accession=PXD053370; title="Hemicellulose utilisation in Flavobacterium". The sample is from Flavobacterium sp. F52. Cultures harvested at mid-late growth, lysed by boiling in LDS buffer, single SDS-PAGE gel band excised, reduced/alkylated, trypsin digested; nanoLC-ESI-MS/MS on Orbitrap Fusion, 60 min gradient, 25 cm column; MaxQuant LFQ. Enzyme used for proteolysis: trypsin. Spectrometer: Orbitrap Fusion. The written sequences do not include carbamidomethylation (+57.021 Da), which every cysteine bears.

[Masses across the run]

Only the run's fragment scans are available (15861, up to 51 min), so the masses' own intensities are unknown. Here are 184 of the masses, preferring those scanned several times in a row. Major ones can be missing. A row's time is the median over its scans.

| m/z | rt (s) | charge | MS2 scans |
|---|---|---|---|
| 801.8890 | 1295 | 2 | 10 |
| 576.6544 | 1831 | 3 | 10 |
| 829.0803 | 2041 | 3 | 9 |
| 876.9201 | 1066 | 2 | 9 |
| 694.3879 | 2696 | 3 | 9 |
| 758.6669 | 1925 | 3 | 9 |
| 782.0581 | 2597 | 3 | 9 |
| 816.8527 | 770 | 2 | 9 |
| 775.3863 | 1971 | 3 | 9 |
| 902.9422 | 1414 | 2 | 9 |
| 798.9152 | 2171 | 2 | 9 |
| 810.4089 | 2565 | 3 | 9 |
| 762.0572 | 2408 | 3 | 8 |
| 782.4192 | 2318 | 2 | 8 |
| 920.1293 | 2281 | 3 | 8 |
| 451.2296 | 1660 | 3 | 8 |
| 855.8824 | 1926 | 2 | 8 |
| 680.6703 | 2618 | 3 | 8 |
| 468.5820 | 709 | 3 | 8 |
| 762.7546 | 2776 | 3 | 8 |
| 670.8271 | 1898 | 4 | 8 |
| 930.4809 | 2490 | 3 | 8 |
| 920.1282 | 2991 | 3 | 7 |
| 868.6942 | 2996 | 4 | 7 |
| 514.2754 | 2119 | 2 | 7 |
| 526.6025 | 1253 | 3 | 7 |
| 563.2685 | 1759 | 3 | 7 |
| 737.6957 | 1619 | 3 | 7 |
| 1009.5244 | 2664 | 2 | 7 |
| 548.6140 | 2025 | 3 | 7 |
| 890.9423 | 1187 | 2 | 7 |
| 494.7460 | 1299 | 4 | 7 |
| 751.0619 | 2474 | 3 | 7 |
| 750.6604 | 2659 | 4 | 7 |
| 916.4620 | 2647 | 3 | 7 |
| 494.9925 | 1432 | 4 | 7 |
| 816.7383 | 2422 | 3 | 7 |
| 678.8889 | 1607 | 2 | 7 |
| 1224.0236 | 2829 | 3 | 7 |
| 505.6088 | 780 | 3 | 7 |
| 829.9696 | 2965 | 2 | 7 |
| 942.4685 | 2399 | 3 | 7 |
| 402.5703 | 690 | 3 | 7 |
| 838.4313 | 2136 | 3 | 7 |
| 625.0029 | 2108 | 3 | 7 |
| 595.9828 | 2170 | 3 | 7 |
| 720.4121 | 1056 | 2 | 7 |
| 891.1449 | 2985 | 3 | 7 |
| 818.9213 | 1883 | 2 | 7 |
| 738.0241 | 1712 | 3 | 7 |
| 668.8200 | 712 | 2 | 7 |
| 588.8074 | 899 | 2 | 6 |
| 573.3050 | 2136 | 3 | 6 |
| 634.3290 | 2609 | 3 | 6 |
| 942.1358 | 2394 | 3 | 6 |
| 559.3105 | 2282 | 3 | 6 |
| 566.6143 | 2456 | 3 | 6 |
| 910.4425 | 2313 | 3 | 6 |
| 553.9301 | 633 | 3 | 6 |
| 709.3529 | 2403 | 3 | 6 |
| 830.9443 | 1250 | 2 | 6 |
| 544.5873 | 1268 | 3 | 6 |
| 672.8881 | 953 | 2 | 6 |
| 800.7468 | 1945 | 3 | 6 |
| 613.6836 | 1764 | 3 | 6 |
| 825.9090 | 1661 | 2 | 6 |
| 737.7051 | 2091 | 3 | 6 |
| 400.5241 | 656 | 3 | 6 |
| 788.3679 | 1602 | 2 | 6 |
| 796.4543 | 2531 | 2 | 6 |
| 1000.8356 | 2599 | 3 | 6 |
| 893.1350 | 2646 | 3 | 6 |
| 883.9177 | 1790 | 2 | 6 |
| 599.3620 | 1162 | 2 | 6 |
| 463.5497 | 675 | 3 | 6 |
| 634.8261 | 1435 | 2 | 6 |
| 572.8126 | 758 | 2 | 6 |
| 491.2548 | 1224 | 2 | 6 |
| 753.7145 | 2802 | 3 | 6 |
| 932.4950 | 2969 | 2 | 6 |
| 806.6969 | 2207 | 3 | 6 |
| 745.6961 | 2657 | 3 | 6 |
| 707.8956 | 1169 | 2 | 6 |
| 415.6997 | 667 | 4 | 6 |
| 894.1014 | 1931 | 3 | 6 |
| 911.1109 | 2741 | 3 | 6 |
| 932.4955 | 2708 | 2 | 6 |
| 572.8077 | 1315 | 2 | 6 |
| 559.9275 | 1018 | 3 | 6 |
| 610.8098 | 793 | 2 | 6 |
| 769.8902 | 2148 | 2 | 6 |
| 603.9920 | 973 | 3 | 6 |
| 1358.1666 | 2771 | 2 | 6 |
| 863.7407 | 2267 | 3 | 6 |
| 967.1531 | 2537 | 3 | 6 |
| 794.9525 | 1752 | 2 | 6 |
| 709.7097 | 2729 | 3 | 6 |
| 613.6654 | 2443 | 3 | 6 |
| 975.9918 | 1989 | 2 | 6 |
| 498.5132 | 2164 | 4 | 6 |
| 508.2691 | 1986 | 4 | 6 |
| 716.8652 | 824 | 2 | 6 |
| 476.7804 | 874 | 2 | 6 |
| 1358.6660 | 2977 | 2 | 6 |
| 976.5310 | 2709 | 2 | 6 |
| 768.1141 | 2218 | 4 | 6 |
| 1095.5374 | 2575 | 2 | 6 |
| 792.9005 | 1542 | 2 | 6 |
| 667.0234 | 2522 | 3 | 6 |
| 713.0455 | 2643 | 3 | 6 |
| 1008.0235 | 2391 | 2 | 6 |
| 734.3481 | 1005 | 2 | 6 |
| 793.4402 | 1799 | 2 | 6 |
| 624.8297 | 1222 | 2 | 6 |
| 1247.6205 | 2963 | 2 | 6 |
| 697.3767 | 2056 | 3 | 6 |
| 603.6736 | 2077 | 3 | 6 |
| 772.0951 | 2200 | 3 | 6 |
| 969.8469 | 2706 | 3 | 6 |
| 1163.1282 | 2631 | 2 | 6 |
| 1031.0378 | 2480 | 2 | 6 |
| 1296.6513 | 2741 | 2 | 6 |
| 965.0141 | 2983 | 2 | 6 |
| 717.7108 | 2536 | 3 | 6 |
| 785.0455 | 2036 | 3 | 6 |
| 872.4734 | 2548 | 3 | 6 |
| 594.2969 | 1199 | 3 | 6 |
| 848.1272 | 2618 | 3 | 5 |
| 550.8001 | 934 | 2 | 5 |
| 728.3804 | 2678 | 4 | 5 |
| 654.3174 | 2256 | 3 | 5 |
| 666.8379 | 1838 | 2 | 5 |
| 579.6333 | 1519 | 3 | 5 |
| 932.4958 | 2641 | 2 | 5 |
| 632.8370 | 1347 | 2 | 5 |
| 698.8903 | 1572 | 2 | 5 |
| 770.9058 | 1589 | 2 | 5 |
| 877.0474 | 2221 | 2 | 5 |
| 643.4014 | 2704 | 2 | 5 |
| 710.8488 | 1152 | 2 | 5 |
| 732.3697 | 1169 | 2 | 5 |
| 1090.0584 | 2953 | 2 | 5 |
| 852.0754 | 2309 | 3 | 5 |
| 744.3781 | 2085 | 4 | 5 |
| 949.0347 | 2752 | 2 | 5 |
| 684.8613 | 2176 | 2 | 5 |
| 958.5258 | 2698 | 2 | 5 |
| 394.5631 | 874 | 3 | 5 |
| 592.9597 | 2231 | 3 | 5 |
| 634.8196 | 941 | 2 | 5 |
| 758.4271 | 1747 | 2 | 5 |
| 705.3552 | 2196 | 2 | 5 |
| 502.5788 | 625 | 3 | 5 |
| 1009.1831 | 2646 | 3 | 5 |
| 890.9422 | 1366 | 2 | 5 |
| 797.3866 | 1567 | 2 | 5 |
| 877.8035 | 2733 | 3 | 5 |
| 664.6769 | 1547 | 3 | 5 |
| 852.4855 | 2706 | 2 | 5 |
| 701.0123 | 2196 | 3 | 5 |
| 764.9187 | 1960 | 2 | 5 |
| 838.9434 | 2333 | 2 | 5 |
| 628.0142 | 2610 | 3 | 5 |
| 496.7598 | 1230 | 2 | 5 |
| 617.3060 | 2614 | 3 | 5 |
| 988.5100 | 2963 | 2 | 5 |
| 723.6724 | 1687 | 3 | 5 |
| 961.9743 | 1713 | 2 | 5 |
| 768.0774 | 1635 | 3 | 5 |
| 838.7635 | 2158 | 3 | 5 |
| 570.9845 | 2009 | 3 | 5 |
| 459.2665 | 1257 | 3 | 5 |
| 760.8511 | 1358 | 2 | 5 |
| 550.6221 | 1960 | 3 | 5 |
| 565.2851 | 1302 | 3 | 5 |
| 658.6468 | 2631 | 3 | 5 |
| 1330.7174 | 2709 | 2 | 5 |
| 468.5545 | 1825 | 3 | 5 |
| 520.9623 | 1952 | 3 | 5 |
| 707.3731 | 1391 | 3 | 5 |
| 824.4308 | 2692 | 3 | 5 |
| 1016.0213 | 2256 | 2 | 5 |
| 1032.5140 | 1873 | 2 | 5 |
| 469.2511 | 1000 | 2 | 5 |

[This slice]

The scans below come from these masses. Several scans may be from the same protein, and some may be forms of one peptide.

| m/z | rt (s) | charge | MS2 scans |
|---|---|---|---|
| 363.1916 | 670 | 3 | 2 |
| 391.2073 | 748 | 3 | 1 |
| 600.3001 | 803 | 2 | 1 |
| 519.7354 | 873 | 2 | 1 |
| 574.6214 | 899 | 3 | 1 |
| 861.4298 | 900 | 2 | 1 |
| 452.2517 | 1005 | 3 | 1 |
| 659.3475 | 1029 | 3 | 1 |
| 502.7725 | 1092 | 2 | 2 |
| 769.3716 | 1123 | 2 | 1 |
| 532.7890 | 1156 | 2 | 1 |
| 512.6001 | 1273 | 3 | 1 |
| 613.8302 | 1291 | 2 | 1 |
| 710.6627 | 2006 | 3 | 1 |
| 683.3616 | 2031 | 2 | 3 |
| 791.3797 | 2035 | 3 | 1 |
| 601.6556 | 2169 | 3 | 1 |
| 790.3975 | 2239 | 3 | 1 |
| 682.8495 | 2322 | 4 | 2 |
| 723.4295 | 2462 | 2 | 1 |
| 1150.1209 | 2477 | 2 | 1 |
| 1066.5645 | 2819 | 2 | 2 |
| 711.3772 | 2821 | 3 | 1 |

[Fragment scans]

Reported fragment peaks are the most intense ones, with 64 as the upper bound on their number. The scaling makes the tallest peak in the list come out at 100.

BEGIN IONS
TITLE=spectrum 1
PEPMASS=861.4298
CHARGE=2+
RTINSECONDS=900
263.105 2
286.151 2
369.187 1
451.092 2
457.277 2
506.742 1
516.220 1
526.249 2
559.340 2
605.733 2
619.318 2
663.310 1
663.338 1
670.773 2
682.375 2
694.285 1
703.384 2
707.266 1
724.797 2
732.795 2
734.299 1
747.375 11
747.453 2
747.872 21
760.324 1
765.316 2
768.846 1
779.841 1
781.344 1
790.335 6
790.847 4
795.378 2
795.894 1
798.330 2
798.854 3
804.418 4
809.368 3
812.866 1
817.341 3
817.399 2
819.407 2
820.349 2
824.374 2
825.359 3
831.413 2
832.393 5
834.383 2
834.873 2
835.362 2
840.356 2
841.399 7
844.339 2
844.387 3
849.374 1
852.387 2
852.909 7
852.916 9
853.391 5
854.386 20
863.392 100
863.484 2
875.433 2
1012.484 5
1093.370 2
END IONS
Peptide matches: {"DIPAEAIHGDKSQNAR": "good, 90%"}
Source protein: DEAD-box ATP-dependent RNA helicase RhpA (rhlE_3, A0AAC9D5Z7, Flavobacterium anhuiense)
Identified fragments: 703.384 [y6] | 875.433 [y8] | 1012.484 [y9] | 663.338 [y12^2] | 747.375 [y14^2] | 526.249 [b5] | 852.916 [prec-NH3^2]

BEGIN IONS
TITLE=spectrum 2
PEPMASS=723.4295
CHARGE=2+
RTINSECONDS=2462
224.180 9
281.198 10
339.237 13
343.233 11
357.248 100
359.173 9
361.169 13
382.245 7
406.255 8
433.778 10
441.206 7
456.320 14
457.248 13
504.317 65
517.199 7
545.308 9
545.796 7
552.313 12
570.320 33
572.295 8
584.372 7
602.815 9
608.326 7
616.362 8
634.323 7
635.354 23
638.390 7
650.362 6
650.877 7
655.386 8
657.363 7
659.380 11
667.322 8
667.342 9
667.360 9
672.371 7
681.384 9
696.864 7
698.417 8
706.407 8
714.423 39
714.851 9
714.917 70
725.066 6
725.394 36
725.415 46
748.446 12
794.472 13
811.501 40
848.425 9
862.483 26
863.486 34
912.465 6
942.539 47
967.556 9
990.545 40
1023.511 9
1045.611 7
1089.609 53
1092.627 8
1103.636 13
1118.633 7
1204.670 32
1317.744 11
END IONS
Peptide matches: {"KLTLQNLMFPLK": "good, 90%", "KLTLQNIMFPLK": "speculative, 5%"}
Source protein: UDP-N-acetylglucosamine--N-acetylmuramyl-(pentapeptide) pyrophosphoryl-undecaprenol N-acetylglucosamine transferase (murG, A0A444W1I2, Flavobacterium anhuiense)
Identified fragments (first sequence): 357.248 [y3] | 504.317 [y4] | 635.354 [y5] | 748.446 [y6] | 862.483 [y7] | 990.545 [y8] | 1103.636 [y9] | 552.313 [y9^2] | 1204.670 [y10] | 1317.744 [y11] | 659.380 [y11^2] | 343.233 [b3] | 456.320 [b4] | 584.372 [b5] | 698.417 [b6] | 811.501 [b7] | 406.255 [b7^2] | 942.539 [b8] | 1089.609 [b9] | 545.308 [b9^2] | 339.237 [y3-H2O] | 650.877 [y11-NH3^2] | 681.384 [b6-NH3] | 794.472 [b7-NH3] | 714.423 [prec-H2O^2] | 714.917 [prec-NH3^2] | 359.173 [internal-NLM]

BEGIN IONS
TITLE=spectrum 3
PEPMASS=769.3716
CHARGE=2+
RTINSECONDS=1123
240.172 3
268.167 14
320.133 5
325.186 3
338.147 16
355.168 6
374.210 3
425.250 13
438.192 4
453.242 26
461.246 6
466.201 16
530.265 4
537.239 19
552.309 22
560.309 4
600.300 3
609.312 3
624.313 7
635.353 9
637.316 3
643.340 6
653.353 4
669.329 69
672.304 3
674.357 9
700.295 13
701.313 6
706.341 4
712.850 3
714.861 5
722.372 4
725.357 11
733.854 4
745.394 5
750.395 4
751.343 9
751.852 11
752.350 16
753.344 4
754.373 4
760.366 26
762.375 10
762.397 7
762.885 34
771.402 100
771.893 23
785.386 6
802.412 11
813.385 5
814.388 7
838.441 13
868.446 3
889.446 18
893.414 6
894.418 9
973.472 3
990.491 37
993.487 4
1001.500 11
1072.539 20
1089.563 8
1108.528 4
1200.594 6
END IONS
Peptide matches: {"AEHQAYLTYAQSR": "firm, 99%"}
Source protein: DNA 3'-5' helicase (NU08_4146, A0A444VTF7, Flavobacterium anhuiense)
Identified fragments: 461.246 [y4] | 624.313 [y5] | 725.357 [y6] | 838.441 [y7] | 1001.500 [y8] | 1072.539 [y9] | 1200.594 [y10] | 669.329 [y11^2] | 733.854 [y12^2] | 338.147 [b3] | 466.201 [b4] | 537.239 [b5] | 700.295 [b6] | 813.385 [b7] | 320.133 [b3-H2O] | 672.304 [a6] | 785.386 [a7] | 760.366 [prec-H2O^2]

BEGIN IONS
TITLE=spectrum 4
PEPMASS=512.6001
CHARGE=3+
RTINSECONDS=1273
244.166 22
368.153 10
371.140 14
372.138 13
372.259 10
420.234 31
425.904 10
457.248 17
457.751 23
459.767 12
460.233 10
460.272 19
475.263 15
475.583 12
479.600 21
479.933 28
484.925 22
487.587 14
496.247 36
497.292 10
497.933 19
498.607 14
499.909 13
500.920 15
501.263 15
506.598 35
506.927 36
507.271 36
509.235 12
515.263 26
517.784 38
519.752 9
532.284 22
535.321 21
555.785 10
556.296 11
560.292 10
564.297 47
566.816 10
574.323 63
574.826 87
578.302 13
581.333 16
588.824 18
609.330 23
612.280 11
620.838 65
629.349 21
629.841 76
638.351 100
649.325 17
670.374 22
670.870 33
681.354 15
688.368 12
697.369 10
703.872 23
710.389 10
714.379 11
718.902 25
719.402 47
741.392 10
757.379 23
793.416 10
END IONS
Peptide matches: {"EMQLDRDIYKPK": "firm, 99%"}
Source protein: DNA 3'-5' helicase (NU08_4146, A0A444VTF7, Flavobacterium anhuiense)
Identified fragments: 244.166 [y2] | 372.259 [y3] | 535.321 [y4] | 460.272 [y7^2] | 517.784 [y8^2] | 574.323 [y9^2] | 638.351 [y10^2] | 425.904 [y10^3] | 703.872 [y11^2] | 629.349 [y10-H2O^2] | 629.841 [y10-NH3^2] | 371.140 [b3-H2O] | 506.598 [prec-H2O^3] | 506.927 [prec-NH3^3] | 574.826 [y9^2 13C]

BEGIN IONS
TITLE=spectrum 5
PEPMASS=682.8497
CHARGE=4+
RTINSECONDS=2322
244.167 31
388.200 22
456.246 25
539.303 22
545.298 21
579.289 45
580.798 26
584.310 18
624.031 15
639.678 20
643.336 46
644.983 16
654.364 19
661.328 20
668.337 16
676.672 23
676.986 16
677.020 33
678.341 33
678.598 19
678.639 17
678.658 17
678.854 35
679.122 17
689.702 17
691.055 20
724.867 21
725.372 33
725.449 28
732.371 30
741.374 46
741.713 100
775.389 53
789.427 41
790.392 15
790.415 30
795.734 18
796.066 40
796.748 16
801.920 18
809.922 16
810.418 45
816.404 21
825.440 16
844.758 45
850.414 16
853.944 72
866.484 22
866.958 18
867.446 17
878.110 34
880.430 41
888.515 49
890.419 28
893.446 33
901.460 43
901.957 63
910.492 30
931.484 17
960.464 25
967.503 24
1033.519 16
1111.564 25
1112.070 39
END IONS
Peptide matches: not identified

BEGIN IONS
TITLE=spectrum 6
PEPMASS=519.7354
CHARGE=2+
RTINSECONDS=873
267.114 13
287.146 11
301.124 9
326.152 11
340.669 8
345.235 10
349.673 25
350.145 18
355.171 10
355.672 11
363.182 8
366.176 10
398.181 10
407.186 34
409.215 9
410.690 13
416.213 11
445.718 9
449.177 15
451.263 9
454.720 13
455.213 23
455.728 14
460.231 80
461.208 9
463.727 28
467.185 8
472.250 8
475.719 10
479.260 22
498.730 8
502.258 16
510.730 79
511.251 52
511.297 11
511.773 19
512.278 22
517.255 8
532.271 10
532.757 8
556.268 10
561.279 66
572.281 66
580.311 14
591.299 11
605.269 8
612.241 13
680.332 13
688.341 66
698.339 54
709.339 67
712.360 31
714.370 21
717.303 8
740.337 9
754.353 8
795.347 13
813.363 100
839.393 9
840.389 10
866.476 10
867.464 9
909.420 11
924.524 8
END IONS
Peptide matches: {"EAEHYFSR": "firm, 98%"}
Source protein: Two component transcriptional regulator, LytTR family (SAMN02927916_2285, A0ABY0LQ39, Flavobacterium anhuiense)
Identified fragments: 409.215 [y3] | 572.281 [y4] | 709.339 [y5] | 355.171 [y5^2] | 909.420 [y7] | 455.213 [y7^2] | 467.185 [b4] | 410.690 [y6-H2O^2] | 449.177 [b4-H2O] | 612.241 [b5-H2O] | 510.730 [prec-H2O^2]

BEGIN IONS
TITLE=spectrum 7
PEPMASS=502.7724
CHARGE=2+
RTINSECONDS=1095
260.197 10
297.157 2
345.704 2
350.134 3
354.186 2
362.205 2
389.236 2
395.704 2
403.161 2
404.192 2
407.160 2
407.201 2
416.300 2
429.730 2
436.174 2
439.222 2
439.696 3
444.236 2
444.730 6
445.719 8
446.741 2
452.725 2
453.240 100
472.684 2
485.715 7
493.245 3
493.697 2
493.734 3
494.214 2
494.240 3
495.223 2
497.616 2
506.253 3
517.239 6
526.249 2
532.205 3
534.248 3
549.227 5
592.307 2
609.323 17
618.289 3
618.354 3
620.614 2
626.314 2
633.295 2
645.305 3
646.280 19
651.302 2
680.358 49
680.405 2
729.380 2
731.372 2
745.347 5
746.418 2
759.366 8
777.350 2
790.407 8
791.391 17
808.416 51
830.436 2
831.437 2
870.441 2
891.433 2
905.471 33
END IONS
Peptide matches: {"VPQAGYEIK": "firm, 99%"}
Source protein: UDP-N-acetylglucosamine--N-acetylmuramyl-(pentapeptide) pyrophosphoryl-undecaprenol N-acetylglucosamine transferase (murG, A0A444W1I2, Flavobacterium anhuiense)
Identified fragments: 260.197 [y2] | 389.236 [y3] | 609.323 [y5] | 680.358 [y6] | 808.416 [y7] | 905.471 [y8] | 453.240 [b5] | 745.347 [b7] | 790.407 [y7-H2O] | 791.391 [y7-NH3] | 395.704 [y7-H2O^2] | 444.236 [y8-H2O^2] | 444.730 [y8-NH3^2] | 297.157 [internal-PQA] | 350.134 [internal-GYE] | 517.239 [internal-PQAGY] | 646.280 [internal-PQAGYE]

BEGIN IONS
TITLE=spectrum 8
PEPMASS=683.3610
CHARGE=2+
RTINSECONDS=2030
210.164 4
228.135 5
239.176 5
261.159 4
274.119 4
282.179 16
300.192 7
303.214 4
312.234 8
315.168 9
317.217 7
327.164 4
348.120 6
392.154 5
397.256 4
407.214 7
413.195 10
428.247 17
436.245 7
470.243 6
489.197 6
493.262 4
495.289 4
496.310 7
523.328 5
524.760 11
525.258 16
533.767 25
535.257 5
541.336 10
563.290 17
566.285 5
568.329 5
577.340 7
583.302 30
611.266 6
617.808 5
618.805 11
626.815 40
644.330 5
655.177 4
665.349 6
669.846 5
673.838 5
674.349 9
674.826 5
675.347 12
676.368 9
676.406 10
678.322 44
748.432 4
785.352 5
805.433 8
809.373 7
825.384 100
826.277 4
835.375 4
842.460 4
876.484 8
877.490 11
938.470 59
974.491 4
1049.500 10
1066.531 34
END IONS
Peptide matches: {"LSVQLFDEMKR": "firm, 99%"}
Source protein: acetyl-CoA C-acyltransferase (NU08_0371, A0A444W514, Flavobacterium anhuiense)
Identified fragments: 303.214 [y2] | 563.290 [y4] | 678.322 [y5] | 825.384 [y6] | 413.195 [y6^2] | 938.470 [y7] | 1066.531 [y8] | 533.767 [y8^2] | 583.302 [y9^2] | 626.815 [y10^2] | 300.192 [b3] | 428.247 [b4] | 541.336 [b5] | 1049.500 [y8-NH3] | 524.760 [y8-H2O^2] | 525.258 [y8-NH3^2] | 617.808 [y10-H2O^2] | 282.179 [b3-H2O] | 523.328 [b5-H2O] | 674.349 [prec-H2O^2] | 261.159 [internal-LF]

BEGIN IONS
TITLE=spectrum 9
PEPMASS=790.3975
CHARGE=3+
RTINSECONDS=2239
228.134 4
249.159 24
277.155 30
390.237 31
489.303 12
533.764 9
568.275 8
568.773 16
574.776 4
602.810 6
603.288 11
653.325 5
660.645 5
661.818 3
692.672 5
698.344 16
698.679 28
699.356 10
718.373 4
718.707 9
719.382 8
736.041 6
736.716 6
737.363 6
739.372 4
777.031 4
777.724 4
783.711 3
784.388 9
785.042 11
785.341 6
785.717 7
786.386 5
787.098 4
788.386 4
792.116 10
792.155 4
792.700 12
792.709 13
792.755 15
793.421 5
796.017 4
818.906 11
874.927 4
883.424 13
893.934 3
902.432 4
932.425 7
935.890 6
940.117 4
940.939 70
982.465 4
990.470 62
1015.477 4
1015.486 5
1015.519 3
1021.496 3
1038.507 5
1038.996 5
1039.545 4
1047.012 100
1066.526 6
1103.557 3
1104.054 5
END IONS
Peptide matches: {"YILVDEYQDTNHSQYLIVR": "good, 90%"}
Source protein: DNA 3'-5' helicase (NU08_4146, A0A444VTF7, Flavobacterium anhuiense)
Identified fragments: 737.363 [y12^2] | 818.906 [y13^2] | 883.424 [y14^2] | 940.939 [y15^2] | 990.470 [y16^2] | 1047.012 [y17^2] | 698.344 [y17^3] | 1103.557 [y18^2] | 736.041 [y18^3] | 277.155 [b2] | 390.237 [b3] | 489.303 [b4] | 932.425 [y15-NH3^2] | 1038.507 [y17-NH3^2] | 249.159 [a2] | 784.388 [prec-H2O^3] | 698.679 [y17^3 13C] | 1104.054 [y18^2 13C]

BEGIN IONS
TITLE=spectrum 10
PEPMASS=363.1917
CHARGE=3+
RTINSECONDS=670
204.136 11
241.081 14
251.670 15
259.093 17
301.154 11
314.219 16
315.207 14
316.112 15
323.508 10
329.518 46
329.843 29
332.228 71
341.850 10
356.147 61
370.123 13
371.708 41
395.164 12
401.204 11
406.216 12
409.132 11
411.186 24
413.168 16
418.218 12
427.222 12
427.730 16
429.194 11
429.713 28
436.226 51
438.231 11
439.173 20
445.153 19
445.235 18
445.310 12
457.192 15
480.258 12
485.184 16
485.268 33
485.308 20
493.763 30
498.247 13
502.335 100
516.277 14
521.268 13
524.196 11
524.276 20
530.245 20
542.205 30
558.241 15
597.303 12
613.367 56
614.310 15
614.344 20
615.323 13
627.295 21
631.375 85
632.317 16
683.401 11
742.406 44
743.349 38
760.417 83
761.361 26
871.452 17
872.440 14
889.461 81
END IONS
Peptide matches: {"TPEEEGLKGK": "firm, 99%"}
Source protein: Protein TonB (SAMN02927916_4369, A0ABY0M3P1, Flavobacterium anhuiense)
Identified fragments: 204.136 [y2] | 332.228 [y3] | 445.310 [y4] | 502.335 [y5] | 251.670 [y5^2] | 631.375 [y6] | 760.417 [y7] | 889.461 [y8] | 445.235 [y8^2] | 493.763 [y9^2] | 457.192 [b4] | 314.219 [y3-H2O] | 485.308 [y5-NH3] | 613.367 [y6-H2O] | 614.344 [y6-NH3] | 742.406 [y7-H2O] | 371.708 [y7-H2O^2] | 871.452 [y8-H2O] | 872.440 [y8-NH3] | 436.226 [y8-H2O^2] | 429.194 [a4] | 241.081 [internal-EE-H2O] | 259.093 [internal-EE] | 316.112 [internal-EEG] | 356.147 [internal-PEE] | 445.153 [internal-EEEG] | 485.184 [internal-PEEE] | 542.205 [internal-PEEEG]

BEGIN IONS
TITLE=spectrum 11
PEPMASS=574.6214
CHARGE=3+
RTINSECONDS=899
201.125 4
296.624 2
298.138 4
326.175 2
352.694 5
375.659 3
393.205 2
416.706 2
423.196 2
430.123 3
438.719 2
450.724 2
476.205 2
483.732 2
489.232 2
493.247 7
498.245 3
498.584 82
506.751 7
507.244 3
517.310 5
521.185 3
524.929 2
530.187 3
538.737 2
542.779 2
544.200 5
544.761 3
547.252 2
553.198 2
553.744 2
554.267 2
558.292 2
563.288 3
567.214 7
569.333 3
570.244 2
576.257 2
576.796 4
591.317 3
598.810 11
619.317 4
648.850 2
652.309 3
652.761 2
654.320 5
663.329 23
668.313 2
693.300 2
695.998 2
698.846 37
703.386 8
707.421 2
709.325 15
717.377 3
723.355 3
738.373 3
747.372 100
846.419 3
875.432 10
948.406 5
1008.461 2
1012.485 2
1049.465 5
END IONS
The same neutral mass as scan 1, in a different charge state and at about the same time. Recurring here: scan 1's y6, y8, y9, y12^2 and y14^2.
Peptide matches: {"DIPAEAIHGDKSQNAR": "firm, 99%"}
Source protein: DEAD-box ATP-dependent RNA helicase RhpA (rhlE_3, A0AAC9D5Z7, Flavobacterium anhuiense)
Identified fragments: 703.386 [y6] | 875.432 [y8] | 1012.485 [y9] | 506.751 [y9^2] | 563.288 [y10^2] | 598.810 [y11^2] | 663.329 [y12^2] | 698.846 [y13^2] | 747.372 [y14^2] | 498.584 [y14^3] | 326.175 [b3] | 654.320 [y12-H2O^2] | 738.373 [y14-H2O^2] | 201.125 [a2] | 298.138 [internal-PAE] | 423.196 [internal-IHGD] | 619.317 [internal-PAEAIH]

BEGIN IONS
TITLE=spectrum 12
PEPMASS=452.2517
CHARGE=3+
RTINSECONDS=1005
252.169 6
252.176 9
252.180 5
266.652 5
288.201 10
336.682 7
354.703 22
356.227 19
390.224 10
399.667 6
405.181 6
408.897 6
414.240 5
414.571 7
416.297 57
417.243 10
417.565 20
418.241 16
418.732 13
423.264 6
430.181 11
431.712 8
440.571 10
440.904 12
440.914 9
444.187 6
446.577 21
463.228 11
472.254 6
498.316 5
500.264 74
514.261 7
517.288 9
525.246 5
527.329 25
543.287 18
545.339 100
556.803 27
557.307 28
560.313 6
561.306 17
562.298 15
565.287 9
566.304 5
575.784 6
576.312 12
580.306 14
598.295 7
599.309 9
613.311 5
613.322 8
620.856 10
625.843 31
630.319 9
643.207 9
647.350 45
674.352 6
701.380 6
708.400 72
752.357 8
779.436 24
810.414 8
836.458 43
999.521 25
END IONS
Peptide matches: {"NKIYGAYELRK": "firm, 99%"}
Source protein: Protein TonB (SAMN02927916_4369, A0ABY0M3P1, Flavobacterium anhuiense)
Identified fragments: 416.297 [y3] | 545.339 [y4] | 708.400 [y5] | 354.703 [y5^2] | 779.436 [y6] | 390.224 [y6^2] | 836.458 [y7] | 418.732 [y7^2] | 999.521 [y8] | 500.264 [y8^2] | 556.803 [y9^2] | 620.856 [y10^2] | 414.240 [y10^3] | 356.227 [b3] | 576.312 [b5] | 647.350 [b6] | 810.414 [b7] | 527.329 [y4-H2O] | 630.319 [b6-NH3] | 446.577 [prec-NH3^3] | 562.298 [internal-YELR] | 414.571 [y10^3 13C] | 557.307 [y9^2 13C]

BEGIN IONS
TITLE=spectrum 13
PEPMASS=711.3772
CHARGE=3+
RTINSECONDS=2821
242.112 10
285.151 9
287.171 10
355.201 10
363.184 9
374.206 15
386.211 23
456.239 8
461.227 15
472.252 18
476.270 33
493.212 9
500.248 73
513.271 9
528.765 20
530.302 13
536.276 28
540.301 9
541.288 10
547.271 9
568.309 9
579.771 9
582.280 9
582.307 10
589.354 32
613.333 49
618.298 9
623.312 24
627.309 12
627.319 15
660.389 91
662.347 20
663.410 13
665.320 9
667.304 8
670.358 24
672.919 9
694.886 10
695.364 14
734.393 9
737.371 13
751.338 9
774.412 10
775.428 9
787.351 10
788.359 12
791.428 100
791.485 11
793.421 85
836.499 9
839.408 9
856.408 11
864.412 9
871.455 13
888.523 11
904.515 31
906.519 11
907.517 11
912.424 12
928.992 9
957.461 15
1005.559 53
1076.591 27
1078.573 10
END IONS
Peptide matches: {"GTTLGADNGLGVATIMAILESK": "good, 90%"}
Source protein: Cytosol non-specific dipeptidase (NU08_3654, A0A444VUF1, Flavobacterium anhuiense)
Identified fragments: 363.184 [y3] | 476.270 [y4] | 589.354 [y5] | 660.389 [y6] | 791.428 [y7] | 904.515 [y8] | 1005.559 [y9] | 1076.591 [y10] | 787.351 [b9] | 957.461 [b11] | 774.412 [y7-NH3] | 871.455 [y18-H2O^2] | 242.112 [b3-H2O] | 355.201 [b4-H2O] | 285.151 [internal-NGL]

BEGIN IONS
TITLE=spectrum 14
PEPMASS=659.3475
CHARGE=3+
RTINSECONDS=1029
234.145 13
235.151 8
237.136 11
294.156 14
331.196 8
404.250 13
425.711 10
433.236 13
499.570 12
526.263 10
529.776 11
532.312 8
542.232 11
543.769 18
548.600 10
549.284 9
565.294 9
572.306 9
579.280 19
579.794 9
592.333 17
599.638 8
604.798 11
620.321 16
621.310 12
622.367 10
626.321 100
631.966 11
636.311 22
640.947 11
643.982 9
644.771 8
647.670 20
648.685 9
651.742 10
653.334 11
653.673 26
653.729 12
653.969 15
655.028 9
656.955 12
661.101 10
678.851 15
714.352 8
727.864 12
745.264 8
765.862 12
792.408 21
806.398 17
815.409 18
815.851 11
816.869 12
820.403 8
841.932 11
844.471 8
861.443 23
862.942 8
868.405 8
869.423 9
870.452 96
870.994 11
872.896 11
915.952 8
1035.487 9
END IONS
Peptide matches: {"VHGVLDRGDHANISTGISK": "firm, 99%"}
Source protein: Ferredoxin (NU08_0813, A0A444W2E2, Flavobacterium anhuiense)
Identified fragments: 234.145 [y2] | 404.250 [y4] | 592.333 [y6] | 792.408 [y15^2] | 841.932 [y16^2] | 870.452 [y17^2] | 626.321 [y18^3] | 237.136 [b2] | 294.156 [b3] | 543.769 [b10^2] | 636.311 [b12^2] | 815.409 [b16^2] | 861.443 [y17-H2O^2] | 727.864 [b14-NH3^2] | 806.398 [b16-H2O^2] | 862.942 [b17-H2O^2] | 653.334 [prec-H2O^3] | 653.673 [prec-NH3^3]

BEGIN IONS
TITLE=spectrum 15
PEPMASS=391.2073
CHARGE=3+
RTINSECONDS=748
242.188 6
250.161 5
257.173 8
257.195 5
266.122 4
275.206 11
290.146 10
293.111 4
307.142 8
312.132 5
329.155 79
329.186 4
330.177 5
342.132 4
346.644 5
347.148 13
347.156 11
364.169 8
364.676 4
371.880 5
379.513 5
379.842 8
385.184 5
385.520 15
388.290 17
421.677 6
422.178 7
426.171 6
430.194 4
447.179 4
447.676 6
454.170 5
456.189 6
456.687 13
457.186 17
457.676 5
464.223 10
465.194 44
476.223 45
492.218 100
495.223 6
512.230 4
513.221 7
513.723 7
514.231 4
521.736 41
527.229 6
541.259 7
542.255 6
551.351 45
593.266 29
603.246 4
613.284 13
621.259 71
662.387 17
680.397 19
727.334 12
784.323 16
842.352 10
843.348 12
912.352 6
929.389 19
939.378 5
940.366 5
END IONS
Peptide matches: {"RGDYEYIKK": "firm, 99%"}
Source protein: Alpha/beta hydrolase (UN65_11765, A0AAI8CGT9, Flavobacterium columnare)
Identified fragments: 275.206 [y2] | 388.290 [y3] | 551.351 [y4] | 680.397 [y5] | 329.155 [b3] | 492.218 [b4] | 621.259 [b5] | 784.323 [b6] | 257.195 [y2-H2O] | 662.387 [y5-H2O] | 312.132 [b3-NH3] | 603.246 [b5-H2O] | 464.223 [a4] | 593.266 [a5] | 293.111 [internal-YE]

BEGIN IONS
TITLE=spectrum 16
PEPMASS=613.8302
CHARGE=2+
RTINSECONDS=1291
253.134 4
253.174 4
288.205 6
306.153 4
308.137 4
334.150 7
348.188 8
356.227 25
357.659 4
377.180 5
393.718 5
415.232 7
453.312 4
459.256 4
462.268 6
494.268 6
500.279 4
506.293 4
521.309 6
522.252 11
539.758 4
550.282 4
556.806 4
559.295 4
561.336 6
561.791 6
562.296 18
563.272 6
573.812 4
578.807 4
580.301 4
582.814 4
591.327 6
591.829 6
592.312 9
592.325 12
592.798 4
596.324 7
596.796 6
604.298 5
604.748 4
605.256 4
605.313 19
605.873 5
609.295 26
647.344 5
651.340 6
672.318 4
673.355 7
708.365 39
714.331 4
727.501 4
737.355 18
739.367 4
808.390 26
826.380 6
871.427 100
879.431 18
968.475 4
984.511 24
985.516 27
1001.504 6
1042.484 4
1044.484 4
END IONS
Relative to scan 12, the neutral mass is about 128.09 Da lighter. Shared peaks include that scan's b3 and b6. Moved by the same mass: scan 12's y3 to 288.205 (y2 here), y5 to 580.301 (y4 here), y6 to 651.340 (y5 here), y7 to 708.365 (y6 here), y8 to 871.427 (y7 here).
Peptide matches: {"NKIYGAYELR": "firm, 99%"}
Source protein: Protein TonB (SAMN02927916_4369, A0ABY0M3P1, Flavobacterium anhuiense)
Identified fragments: 288.205 [y2] | 580.301 [y4] | 651.340 [y5] | 708.365 [y6] | 871.427 [y7] | 984.511 [y8] | 556.806 [y9^2] | 356.227 [b3] | 647.344 [b6] | 562.296 [y4-H2O] | 563.272 [y4-NH3] | 605.313 [prec-NH3^2] | 462.268 [internal-KIYG] | 985.516 [y8 13C]

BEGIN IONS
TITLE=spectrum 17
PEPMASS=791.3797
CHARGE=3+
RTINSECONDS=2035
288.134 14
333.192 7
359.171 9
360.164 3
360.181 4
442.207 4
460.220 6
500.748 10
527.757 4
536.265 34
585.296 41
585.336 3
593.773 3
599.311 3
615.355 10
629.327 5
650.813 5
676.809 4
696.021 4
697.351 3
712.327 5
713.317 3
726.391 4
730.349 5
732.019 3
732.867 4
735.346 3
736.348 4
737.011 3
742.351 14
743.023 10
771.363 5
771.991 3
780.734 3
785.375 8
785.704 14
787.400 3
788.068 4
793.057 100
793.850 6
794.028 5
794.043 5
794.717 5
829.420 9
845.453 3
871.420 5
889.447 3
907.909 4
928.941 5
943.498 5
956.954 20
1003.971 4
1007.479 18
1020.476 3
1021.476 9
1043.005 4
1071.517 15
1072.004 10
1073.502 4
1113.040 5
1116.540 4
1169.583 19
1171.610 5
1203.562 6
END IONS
Peptide matches: {"RIDDVMVGNAMPEAEQGLNVGR as its M+1 isotope": "tentative, 50%", "none of these": "tentative, 50%"}
Source protein: acetyl-CoA C-acyltransferase (NU08_0371, A0A444W514, Flavobacterium anhuiense), if the peptide is right
Identified fragments: 615.355 [y6] | 943.498 [y9] | 1169.583 [y11] | 585.296 [y11^2] | 650.813 [y12^2] | 599.311 [b5] | 730.349 [b6] | 829.420 [b7] | 500.748 [b9^2] | 1071.517 [b10] | 536.265 [b10^2] | 726.391 [y7-NH3] | 713.317 [b6-NH3] | 527.757 [b10-NH3^2] | 785.375 [prec-NH3^3] | 288.134 [internal-MVG] | 785.704 [prec-NH3^3 13C]

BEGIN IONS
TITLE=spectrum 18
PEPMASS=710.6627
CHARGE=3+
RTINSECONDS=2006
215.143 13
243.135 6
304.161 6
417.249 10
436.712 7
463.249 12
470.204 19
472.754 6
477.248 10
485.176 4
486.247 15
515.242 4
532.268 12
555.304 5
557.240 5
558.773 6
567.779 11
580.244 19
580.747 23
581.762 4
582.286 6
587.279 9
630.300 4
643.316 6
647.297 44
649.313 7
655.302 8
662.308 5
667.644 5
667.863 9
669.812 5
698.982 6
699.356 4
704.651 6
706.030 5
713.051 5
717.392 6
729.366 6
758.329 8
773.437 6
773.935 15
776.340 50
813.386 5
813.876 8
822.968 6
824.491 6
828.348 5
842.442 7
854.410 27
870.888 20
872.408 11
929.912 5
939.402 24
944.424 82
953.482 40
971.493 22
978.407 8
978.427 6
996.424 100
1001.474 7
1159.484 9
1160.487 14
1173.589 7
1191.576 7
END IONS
Peptide matches: {"ELFNRPN[Deamidated]VYGYEDDIER": "tentative, 50%", "ELFN[Deamidated]RPNVYGYEDDIER": "tentative, 40%"}
Source protein: Glycogen synthase (glgA, A0ABY0LMF5, Flavobacterium anhuiense)
Identified fragments (first sequence): 304.161 [y2] | 417.249 [y3] | 532.268 [y4] | 647.297 [y5] | 776.340 [y6] | 939.402 [y7] | 470.204 [y7^2] | 996.424 [y8] | 1159.484 [y9] | 580.244 [y9^2] | 813.876 [y13^2] | 870.888 [y14^2] | 944.424 [y15^2] | 667.644 [y16^3] | 243.135 [b2] | 436.712 [b7^2] | 971.493 [b8] | 486.247 [b8^2] | 567.779 [b9^2] | 1191.576 [b10] | 978.427 [b16^2] | 515.242 [y4-NH3] | 758.329 [y6-H2O] | 978.407 [y8-H2O] | 643.316 [b5-NH3] | 854.410 [b7-H2O] | 953.482 [b8-H2O] | 477.248 [b8-H2O^2] | 558.773 [b9-H2O^2] | 587.279 [b10-H2O^2] | 704.651 [prec-H2O^3] | 580.747 [y9^2 13C]

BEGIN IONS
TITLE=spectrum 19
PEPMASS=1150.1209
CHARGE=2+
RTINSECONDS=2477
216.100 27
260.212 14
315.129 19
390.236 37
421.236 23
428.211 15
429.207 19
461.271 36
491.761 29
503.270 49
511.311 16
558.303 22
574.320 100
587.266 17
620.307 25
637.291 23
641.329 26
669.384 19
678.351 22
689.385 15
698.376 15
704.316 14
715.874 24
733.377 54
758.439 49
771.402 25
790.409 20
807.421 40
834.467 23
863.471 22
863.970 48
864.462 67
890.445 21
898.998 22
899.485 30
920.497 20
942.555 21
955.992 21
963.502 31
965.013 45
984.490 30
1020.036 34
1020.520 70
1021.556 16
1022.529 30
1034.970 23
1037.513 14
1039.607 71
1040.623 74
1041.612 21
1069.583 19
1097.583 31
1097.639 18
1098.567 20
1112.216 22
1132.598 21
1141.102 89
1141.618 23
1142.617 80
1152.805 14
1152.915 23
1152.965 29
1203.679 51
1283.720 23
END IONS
Peptide matches: {"FILSGGGTGGHIYPAIAIANELK": "good, 85%", "FIISGGGTGGHIYPAIAIANEIK": "speculative, 15%"}
Source protein: UDP-N-acetylglucosamine--N-acetylmuramyl-(pentapeptide) pyrophosphoryl-undecaprenol N-acetylglucosamine transferase (murG, A0A444W1I2, Flavobacterium anhuiense)
Identified fragments (first sequence): 503.270 [y4] | 574.320 [y5] | 758.439 [y7] | 942.555 [y9] | 1039.607 [y10] | 834.467 [y16^2] | 963.502 [y20^2] | 1020.036 [y21^2] | 461.271 [b4] | 733.377 [b8] | 790.409 [b9] | 984.490 [b11] | 1097.583 [b12] | 771.402 [b16^2] | 863.471 [b18^2] | 898.998 [b19^2] | 955.992 [b20^2] | 1020.520 [b21^2] | 669.384 [y6-H2O] | 1141.102 [prec-H2O^2] | 1141.618 [prec-NH3^2] | 315.129 [internal-ANE] | 428.211 [internal-IANE]

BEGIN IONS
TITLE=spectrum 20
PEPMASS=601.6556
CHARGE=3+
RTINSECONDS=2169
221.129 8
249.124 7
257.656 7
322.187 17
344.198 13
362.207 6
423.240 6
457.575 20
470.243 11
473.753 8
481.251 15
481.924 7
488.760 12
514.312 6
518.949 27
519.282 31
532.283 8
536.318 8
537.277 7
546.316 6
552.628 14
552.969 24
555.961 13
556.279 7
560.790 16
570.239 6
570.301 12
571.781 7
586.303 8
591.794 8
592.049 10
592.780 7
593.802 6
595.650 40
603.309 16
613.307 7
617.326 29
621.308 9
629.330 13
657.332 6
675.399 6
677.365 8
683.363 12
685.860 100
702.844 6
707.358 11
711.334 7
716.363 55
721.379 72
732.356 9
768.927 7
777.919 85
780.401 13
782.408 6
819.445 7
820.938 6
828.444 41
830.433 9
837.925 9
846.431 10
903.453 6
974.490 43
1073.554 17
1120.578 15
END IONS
Peptide matches: {"FTLAHIGSFLSDRNPK": "firm, 99%"}
Identified fragments: 514.312 [y4] | 257.656 [y4^2] | 629.330 [y5] | 716.363 [y6] | 488.760 [y8^2] | 532.283 [y9^2] | 1120.578 [y10] | 560.790 [y10^2] | 617.326 [y11^2] | 685.860 [y12^2] | 721.379 [y13^2] | 481.251 [y13^3] | 777.919 [y14^2] | 518.949 [y14^3] | 828.444 [y15^2] | 552.628 [y15^3] | 249.124 [b2] | 362.207 [b3] | 570.301 [b5] | 780.401 [b14^2] | 768.927 [y14-H2O^2] | 819.445 [y15-H2O^2] | 344.198 [b3-H2O] | 221.129 [a2] | 595.650 [prec-H2O^3] | 322.187 [internal-LAH] | 519.282 [y14^3 13C]

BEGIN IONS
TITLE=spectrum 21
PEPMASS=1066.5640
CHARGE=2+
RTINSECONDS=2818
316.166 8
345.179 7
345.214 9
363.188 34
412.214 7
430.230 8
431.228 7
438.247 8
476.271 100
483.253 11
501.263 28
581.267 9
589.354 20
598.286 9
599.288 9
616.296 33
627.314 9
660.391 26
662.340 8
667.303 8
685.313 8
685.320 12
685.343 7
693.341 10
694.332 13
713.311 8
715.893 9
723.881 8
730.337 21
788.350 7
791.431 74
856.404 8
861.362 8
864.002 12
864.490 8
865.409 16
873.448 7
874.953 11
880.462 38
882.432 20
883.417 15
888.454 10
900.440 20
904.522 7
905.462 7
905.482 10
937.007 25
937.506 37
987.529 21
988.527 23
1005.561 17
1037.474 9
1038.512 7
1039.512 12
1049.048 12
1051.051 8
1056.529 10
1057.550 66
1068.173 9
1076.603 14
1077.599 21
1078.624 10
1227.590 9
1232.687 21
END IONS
The same neutral mass as scan 13, at another charge and at about the same time. Recurring here: scan 13's y3, y4, y5, y6, y7, y8, y9 and y10.
Peptide matches: {"GTTLGADNGLGVATIMAILESK": "firm, 99%"}
Source protein: Cytosol non-specific dipeptidase (NU08_3654, A0A444VUF1, Flavobacterium anhuiense)
Identified fragments: 363.188 [y3] | 476.271 [y4] | 589.354 [y5] | 660.391 [y6] | 791.431 [y7] | 904.522 [y8] | 1005.561 [y9] | 1076.603 [y10] | 1232.687 [y12] | 880.462 [y18^2] | 937.007 [y19^2] | 987.529 [y20^2] | 430.230 [b5] | 501.263 [b6] | 616.296 [b7] | 730.337 [b8] | 900.440 [b10] | 1056.529 [b12] | 345.179 [y3-H2O] | 988.527 [y9-NH3] | 412.214 [b5-H2O] | 483.253 [b6-H2O] | 598.286 [b7-H2O] | 713.311 [b8-NH3] | 882.432 [b10-H2O] | 883.417 [b10-NH3] | 1038.512 [b12-H2O] | 1039.512 [b12-NH3] | 1057.550 [prec-H2O^2] | 316.166 [internal-IMA] | 937.506 [y19^2 13C]

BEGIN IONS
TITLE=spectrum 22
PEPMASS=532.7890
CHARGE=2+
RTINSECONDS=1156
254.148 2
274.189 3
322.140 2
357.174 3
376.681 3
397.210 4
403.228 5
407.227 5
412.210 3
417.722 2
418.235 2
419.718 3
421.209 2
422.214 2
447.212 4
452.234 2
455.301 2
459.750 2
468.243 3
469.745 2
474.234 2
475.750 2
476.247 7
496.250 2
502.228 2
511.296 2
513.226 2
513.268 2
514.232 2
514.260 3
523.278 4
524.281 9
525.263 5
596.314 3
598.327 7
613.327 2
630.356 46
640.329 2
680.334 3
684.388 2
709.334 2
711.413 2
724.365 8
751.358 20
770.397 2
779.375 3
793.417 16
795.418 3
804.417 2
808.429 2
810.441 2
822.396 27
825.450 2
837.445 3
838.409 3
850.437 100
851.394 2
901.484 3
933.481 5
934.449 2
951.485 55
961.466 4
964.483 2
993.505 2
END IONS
Peptide matches: {"ITGYVQEVR": "firm, 99%"}
Source protein: Membrane fusion protein, multidrug efflux system (SAMN02927916_0578, A0ABY0L9H4, Flavobacterium anhuiense)
Identified fragments: 274.189 [y2] | 403.228 [y3] | 630.356 [y5] | 793.417 [y6] | 397.210 [y6^2] | 850.437 [y7] | 951.485 [y8] | 476.247 [y8^2] | 513.268 [y4-H2O] | 514.260 [y4-NH3] | 613.327 [y5-NH3] | 933.481 [y8-H2O] | 934.449 [y8-NH3] | 254.148 [b3-H2O] | 524.281 [prec-NH3^2] | 322.140 [internal-TGY] | 357.174 [internal-VQE] | 421.209 [internal-TGYV]

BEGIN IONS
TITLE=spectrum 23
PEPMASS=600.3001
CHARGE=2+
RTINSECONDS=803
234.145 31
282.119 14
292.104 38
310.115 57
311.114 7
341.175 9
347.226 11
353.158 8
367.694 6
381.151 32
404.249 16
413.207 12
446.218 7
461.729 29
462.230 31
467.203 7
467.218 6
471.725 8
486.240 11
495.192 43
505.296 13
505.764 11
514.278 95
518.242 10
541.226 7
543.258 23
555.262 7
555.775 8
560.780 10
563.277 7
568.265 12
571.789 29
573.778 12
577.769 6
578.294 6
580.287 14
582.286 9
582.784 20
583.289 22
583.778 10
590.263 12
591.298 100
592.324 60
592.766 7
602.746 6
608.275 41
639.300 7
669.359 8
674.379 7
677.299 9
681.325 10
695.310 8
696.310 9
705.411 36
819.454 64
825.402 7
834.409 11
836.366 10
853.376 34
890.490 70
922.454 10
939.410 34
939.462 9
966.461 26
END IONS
Against scan 14, the neutral mass is about 776.44 Da lighter. The peaks in common include that scan's y2, y4 and y6.
Peptide matches: {"GDHANISTGISK": "firm, 99%"}
Source protein: Ferredoxin (NU08_0813, A0A444W2E2, Flavobacterium anhuiense)
Identified fragments: 234.145 [y2] | 347.226 [y3] | 404.249 [y4] | 505.296 [y5] | 592.324 [y6] | 705.411 [y7] | 819.454 [y8] | 890.490 [y9] | 514.278 [y10^2] | 571.789 [y11^2] | 310.115 [b3] | 381.151 [b4] | 495.192 [b5] | 608.275 [b6] | 695.310 [b7] | 853.376 [b9] | 966.461 [b10] | 505.764 [y10-NH3^2] | 563.277 [y11-NH3^2] | 292.104 [b3-H2O] | 590.263 [b6-H2O] | 677.299 [b7-H2O] | 518.242 [b11-H2O^2] | 282.119 [a3] | 353.158 [a4] | 591.298 [prec-H2O^2]

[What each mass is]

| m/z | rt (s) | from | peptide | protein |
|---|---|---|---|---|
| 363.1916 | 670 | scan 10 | TPEEEGLKGK | Protein TonB (A0ABY0M3P1) |
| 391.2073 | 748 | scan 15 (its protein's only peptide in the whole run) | RGDYEYIKK | Alpha/beta hydrolase (A0AAI8CGT9) (rests on one peptide) |
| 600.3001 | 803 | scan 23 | GDHANISTGISK | Ferredoxin (A0A444W2E2) |
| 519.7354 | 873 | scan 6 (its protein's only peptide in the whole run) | EAEHYFSR | Two component transcriptional regulator, LytTR family (A0ABY0LQ39) (rests on one peptide) |
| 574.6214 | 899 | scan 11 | DIPAEAIHGDKSQNAR | DEAD-box ATP-dependent RNA helicase RhpA (A0AAC9D5Z7) |
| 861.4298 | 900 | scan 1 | DIPAEAIHGDKSQNAR | DEAD-box ATP-dependent RNA helicase RhpA (A0AAC9D5Z7) |
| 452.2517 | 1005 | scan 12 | NKIYGAYELRK | Protein TonB (A0ABY0M3P1) |
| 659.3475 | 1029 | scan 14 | VHGVLDRGDHANISTGISK | Ferredoxin (A0A444W2E2) |
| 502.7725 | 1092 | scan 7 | VPQAGYEIK | murG |
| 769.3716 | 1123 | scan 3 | AEHQAYLTYAQSR | DNA 3'-5' helicase (A0A444VTF7) |
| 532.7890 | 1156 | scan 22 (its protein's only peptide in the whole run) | ITGYVQEVR | Membrane fusion protein, multidrug efflux system (A0ABY0L9H4) (rests on one peptide) |
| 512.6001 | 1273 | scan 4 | EMQLDRDIYKPK | DNA 3'-5' helicase (A0A444VTF7) |
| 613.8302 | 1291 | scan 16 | NKIYGAYELR | Protein TonB (A0ABY0M3P1) |
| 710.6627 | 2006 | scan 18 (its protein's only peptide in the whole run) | ELFNRPN[Deamidated]VYGYEDDIER (site uncertain) | glgA (rests on one peptide) |
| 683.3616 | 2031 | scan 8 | LSVQLFDEMKR | acetyl-CoA C-acyltransferase (A0A444W514) |
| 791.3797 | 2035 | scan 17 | RIDDVMVGNAMPEAEQGLNVGR as its M+1 isotope (uncertain) | acetyl-CoA C-acyltransferase (A0A444W514), if the peptide is right |
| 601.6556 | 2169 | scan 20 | FTLAHIGSFLSDRNPK | - |
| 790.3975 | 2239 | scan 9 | YILVDEYQDTNHSQYLIVR | DNA 3'-5' helicase (A0A444VTF7) |
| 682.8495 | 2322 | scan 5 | unknown | - |
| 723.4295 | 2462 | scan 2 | KLTLQNLMFPLK | murG |
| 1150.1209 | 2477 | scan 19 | FILSGGGTGGHIYPAIAIANELK | murG |
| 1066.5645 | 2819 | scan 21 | GTTLGADNGLGVATIMAILESK | Cytosol non-specific dipeptidase (A0A444VUF1) |
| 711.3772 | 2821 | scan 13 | GTTLGADNGLGVATIMAILESK | Cytosol non-specific dipeptidase (A0A444VUF1) |

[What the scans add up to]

- Scans 2, 7 and 19: 3 peptides of UDP-N-acetylglucosamine--N-acetylmuramyl-(pentapeptide) pyrophosphoryl-undecaprenol N-acetylglucosamine transferase (murG, A0A444W1I2, Flavobacterium anhuiense). These scans cover residues 6-28, 50-58 and 68-79 of its 363 residues.
- Scans 3, 4 and 9: 3 peptides of DNA 3'-5' helicase (NU08_4146, A0A444VTF7, Flavobacterium anhuiense). These scans cover residues 127-138, 221-239 and 615-627 of its 778 residues.
- Scans 10, 12 and 16: 3 peptides of Protein TonB (SAMN02927916_4369, A0ABY0M3P1, Flavobacterium anhuiense). These scans cover residues 19-29 and 194-203 of its 267 residues.
- Scans 14 and 23: 2 peptides of Ferredoxin (NU08_0813, A0A444W2E2, Flavobacterium anhuiense). These scans cover residues 175-193 of its 343 residues.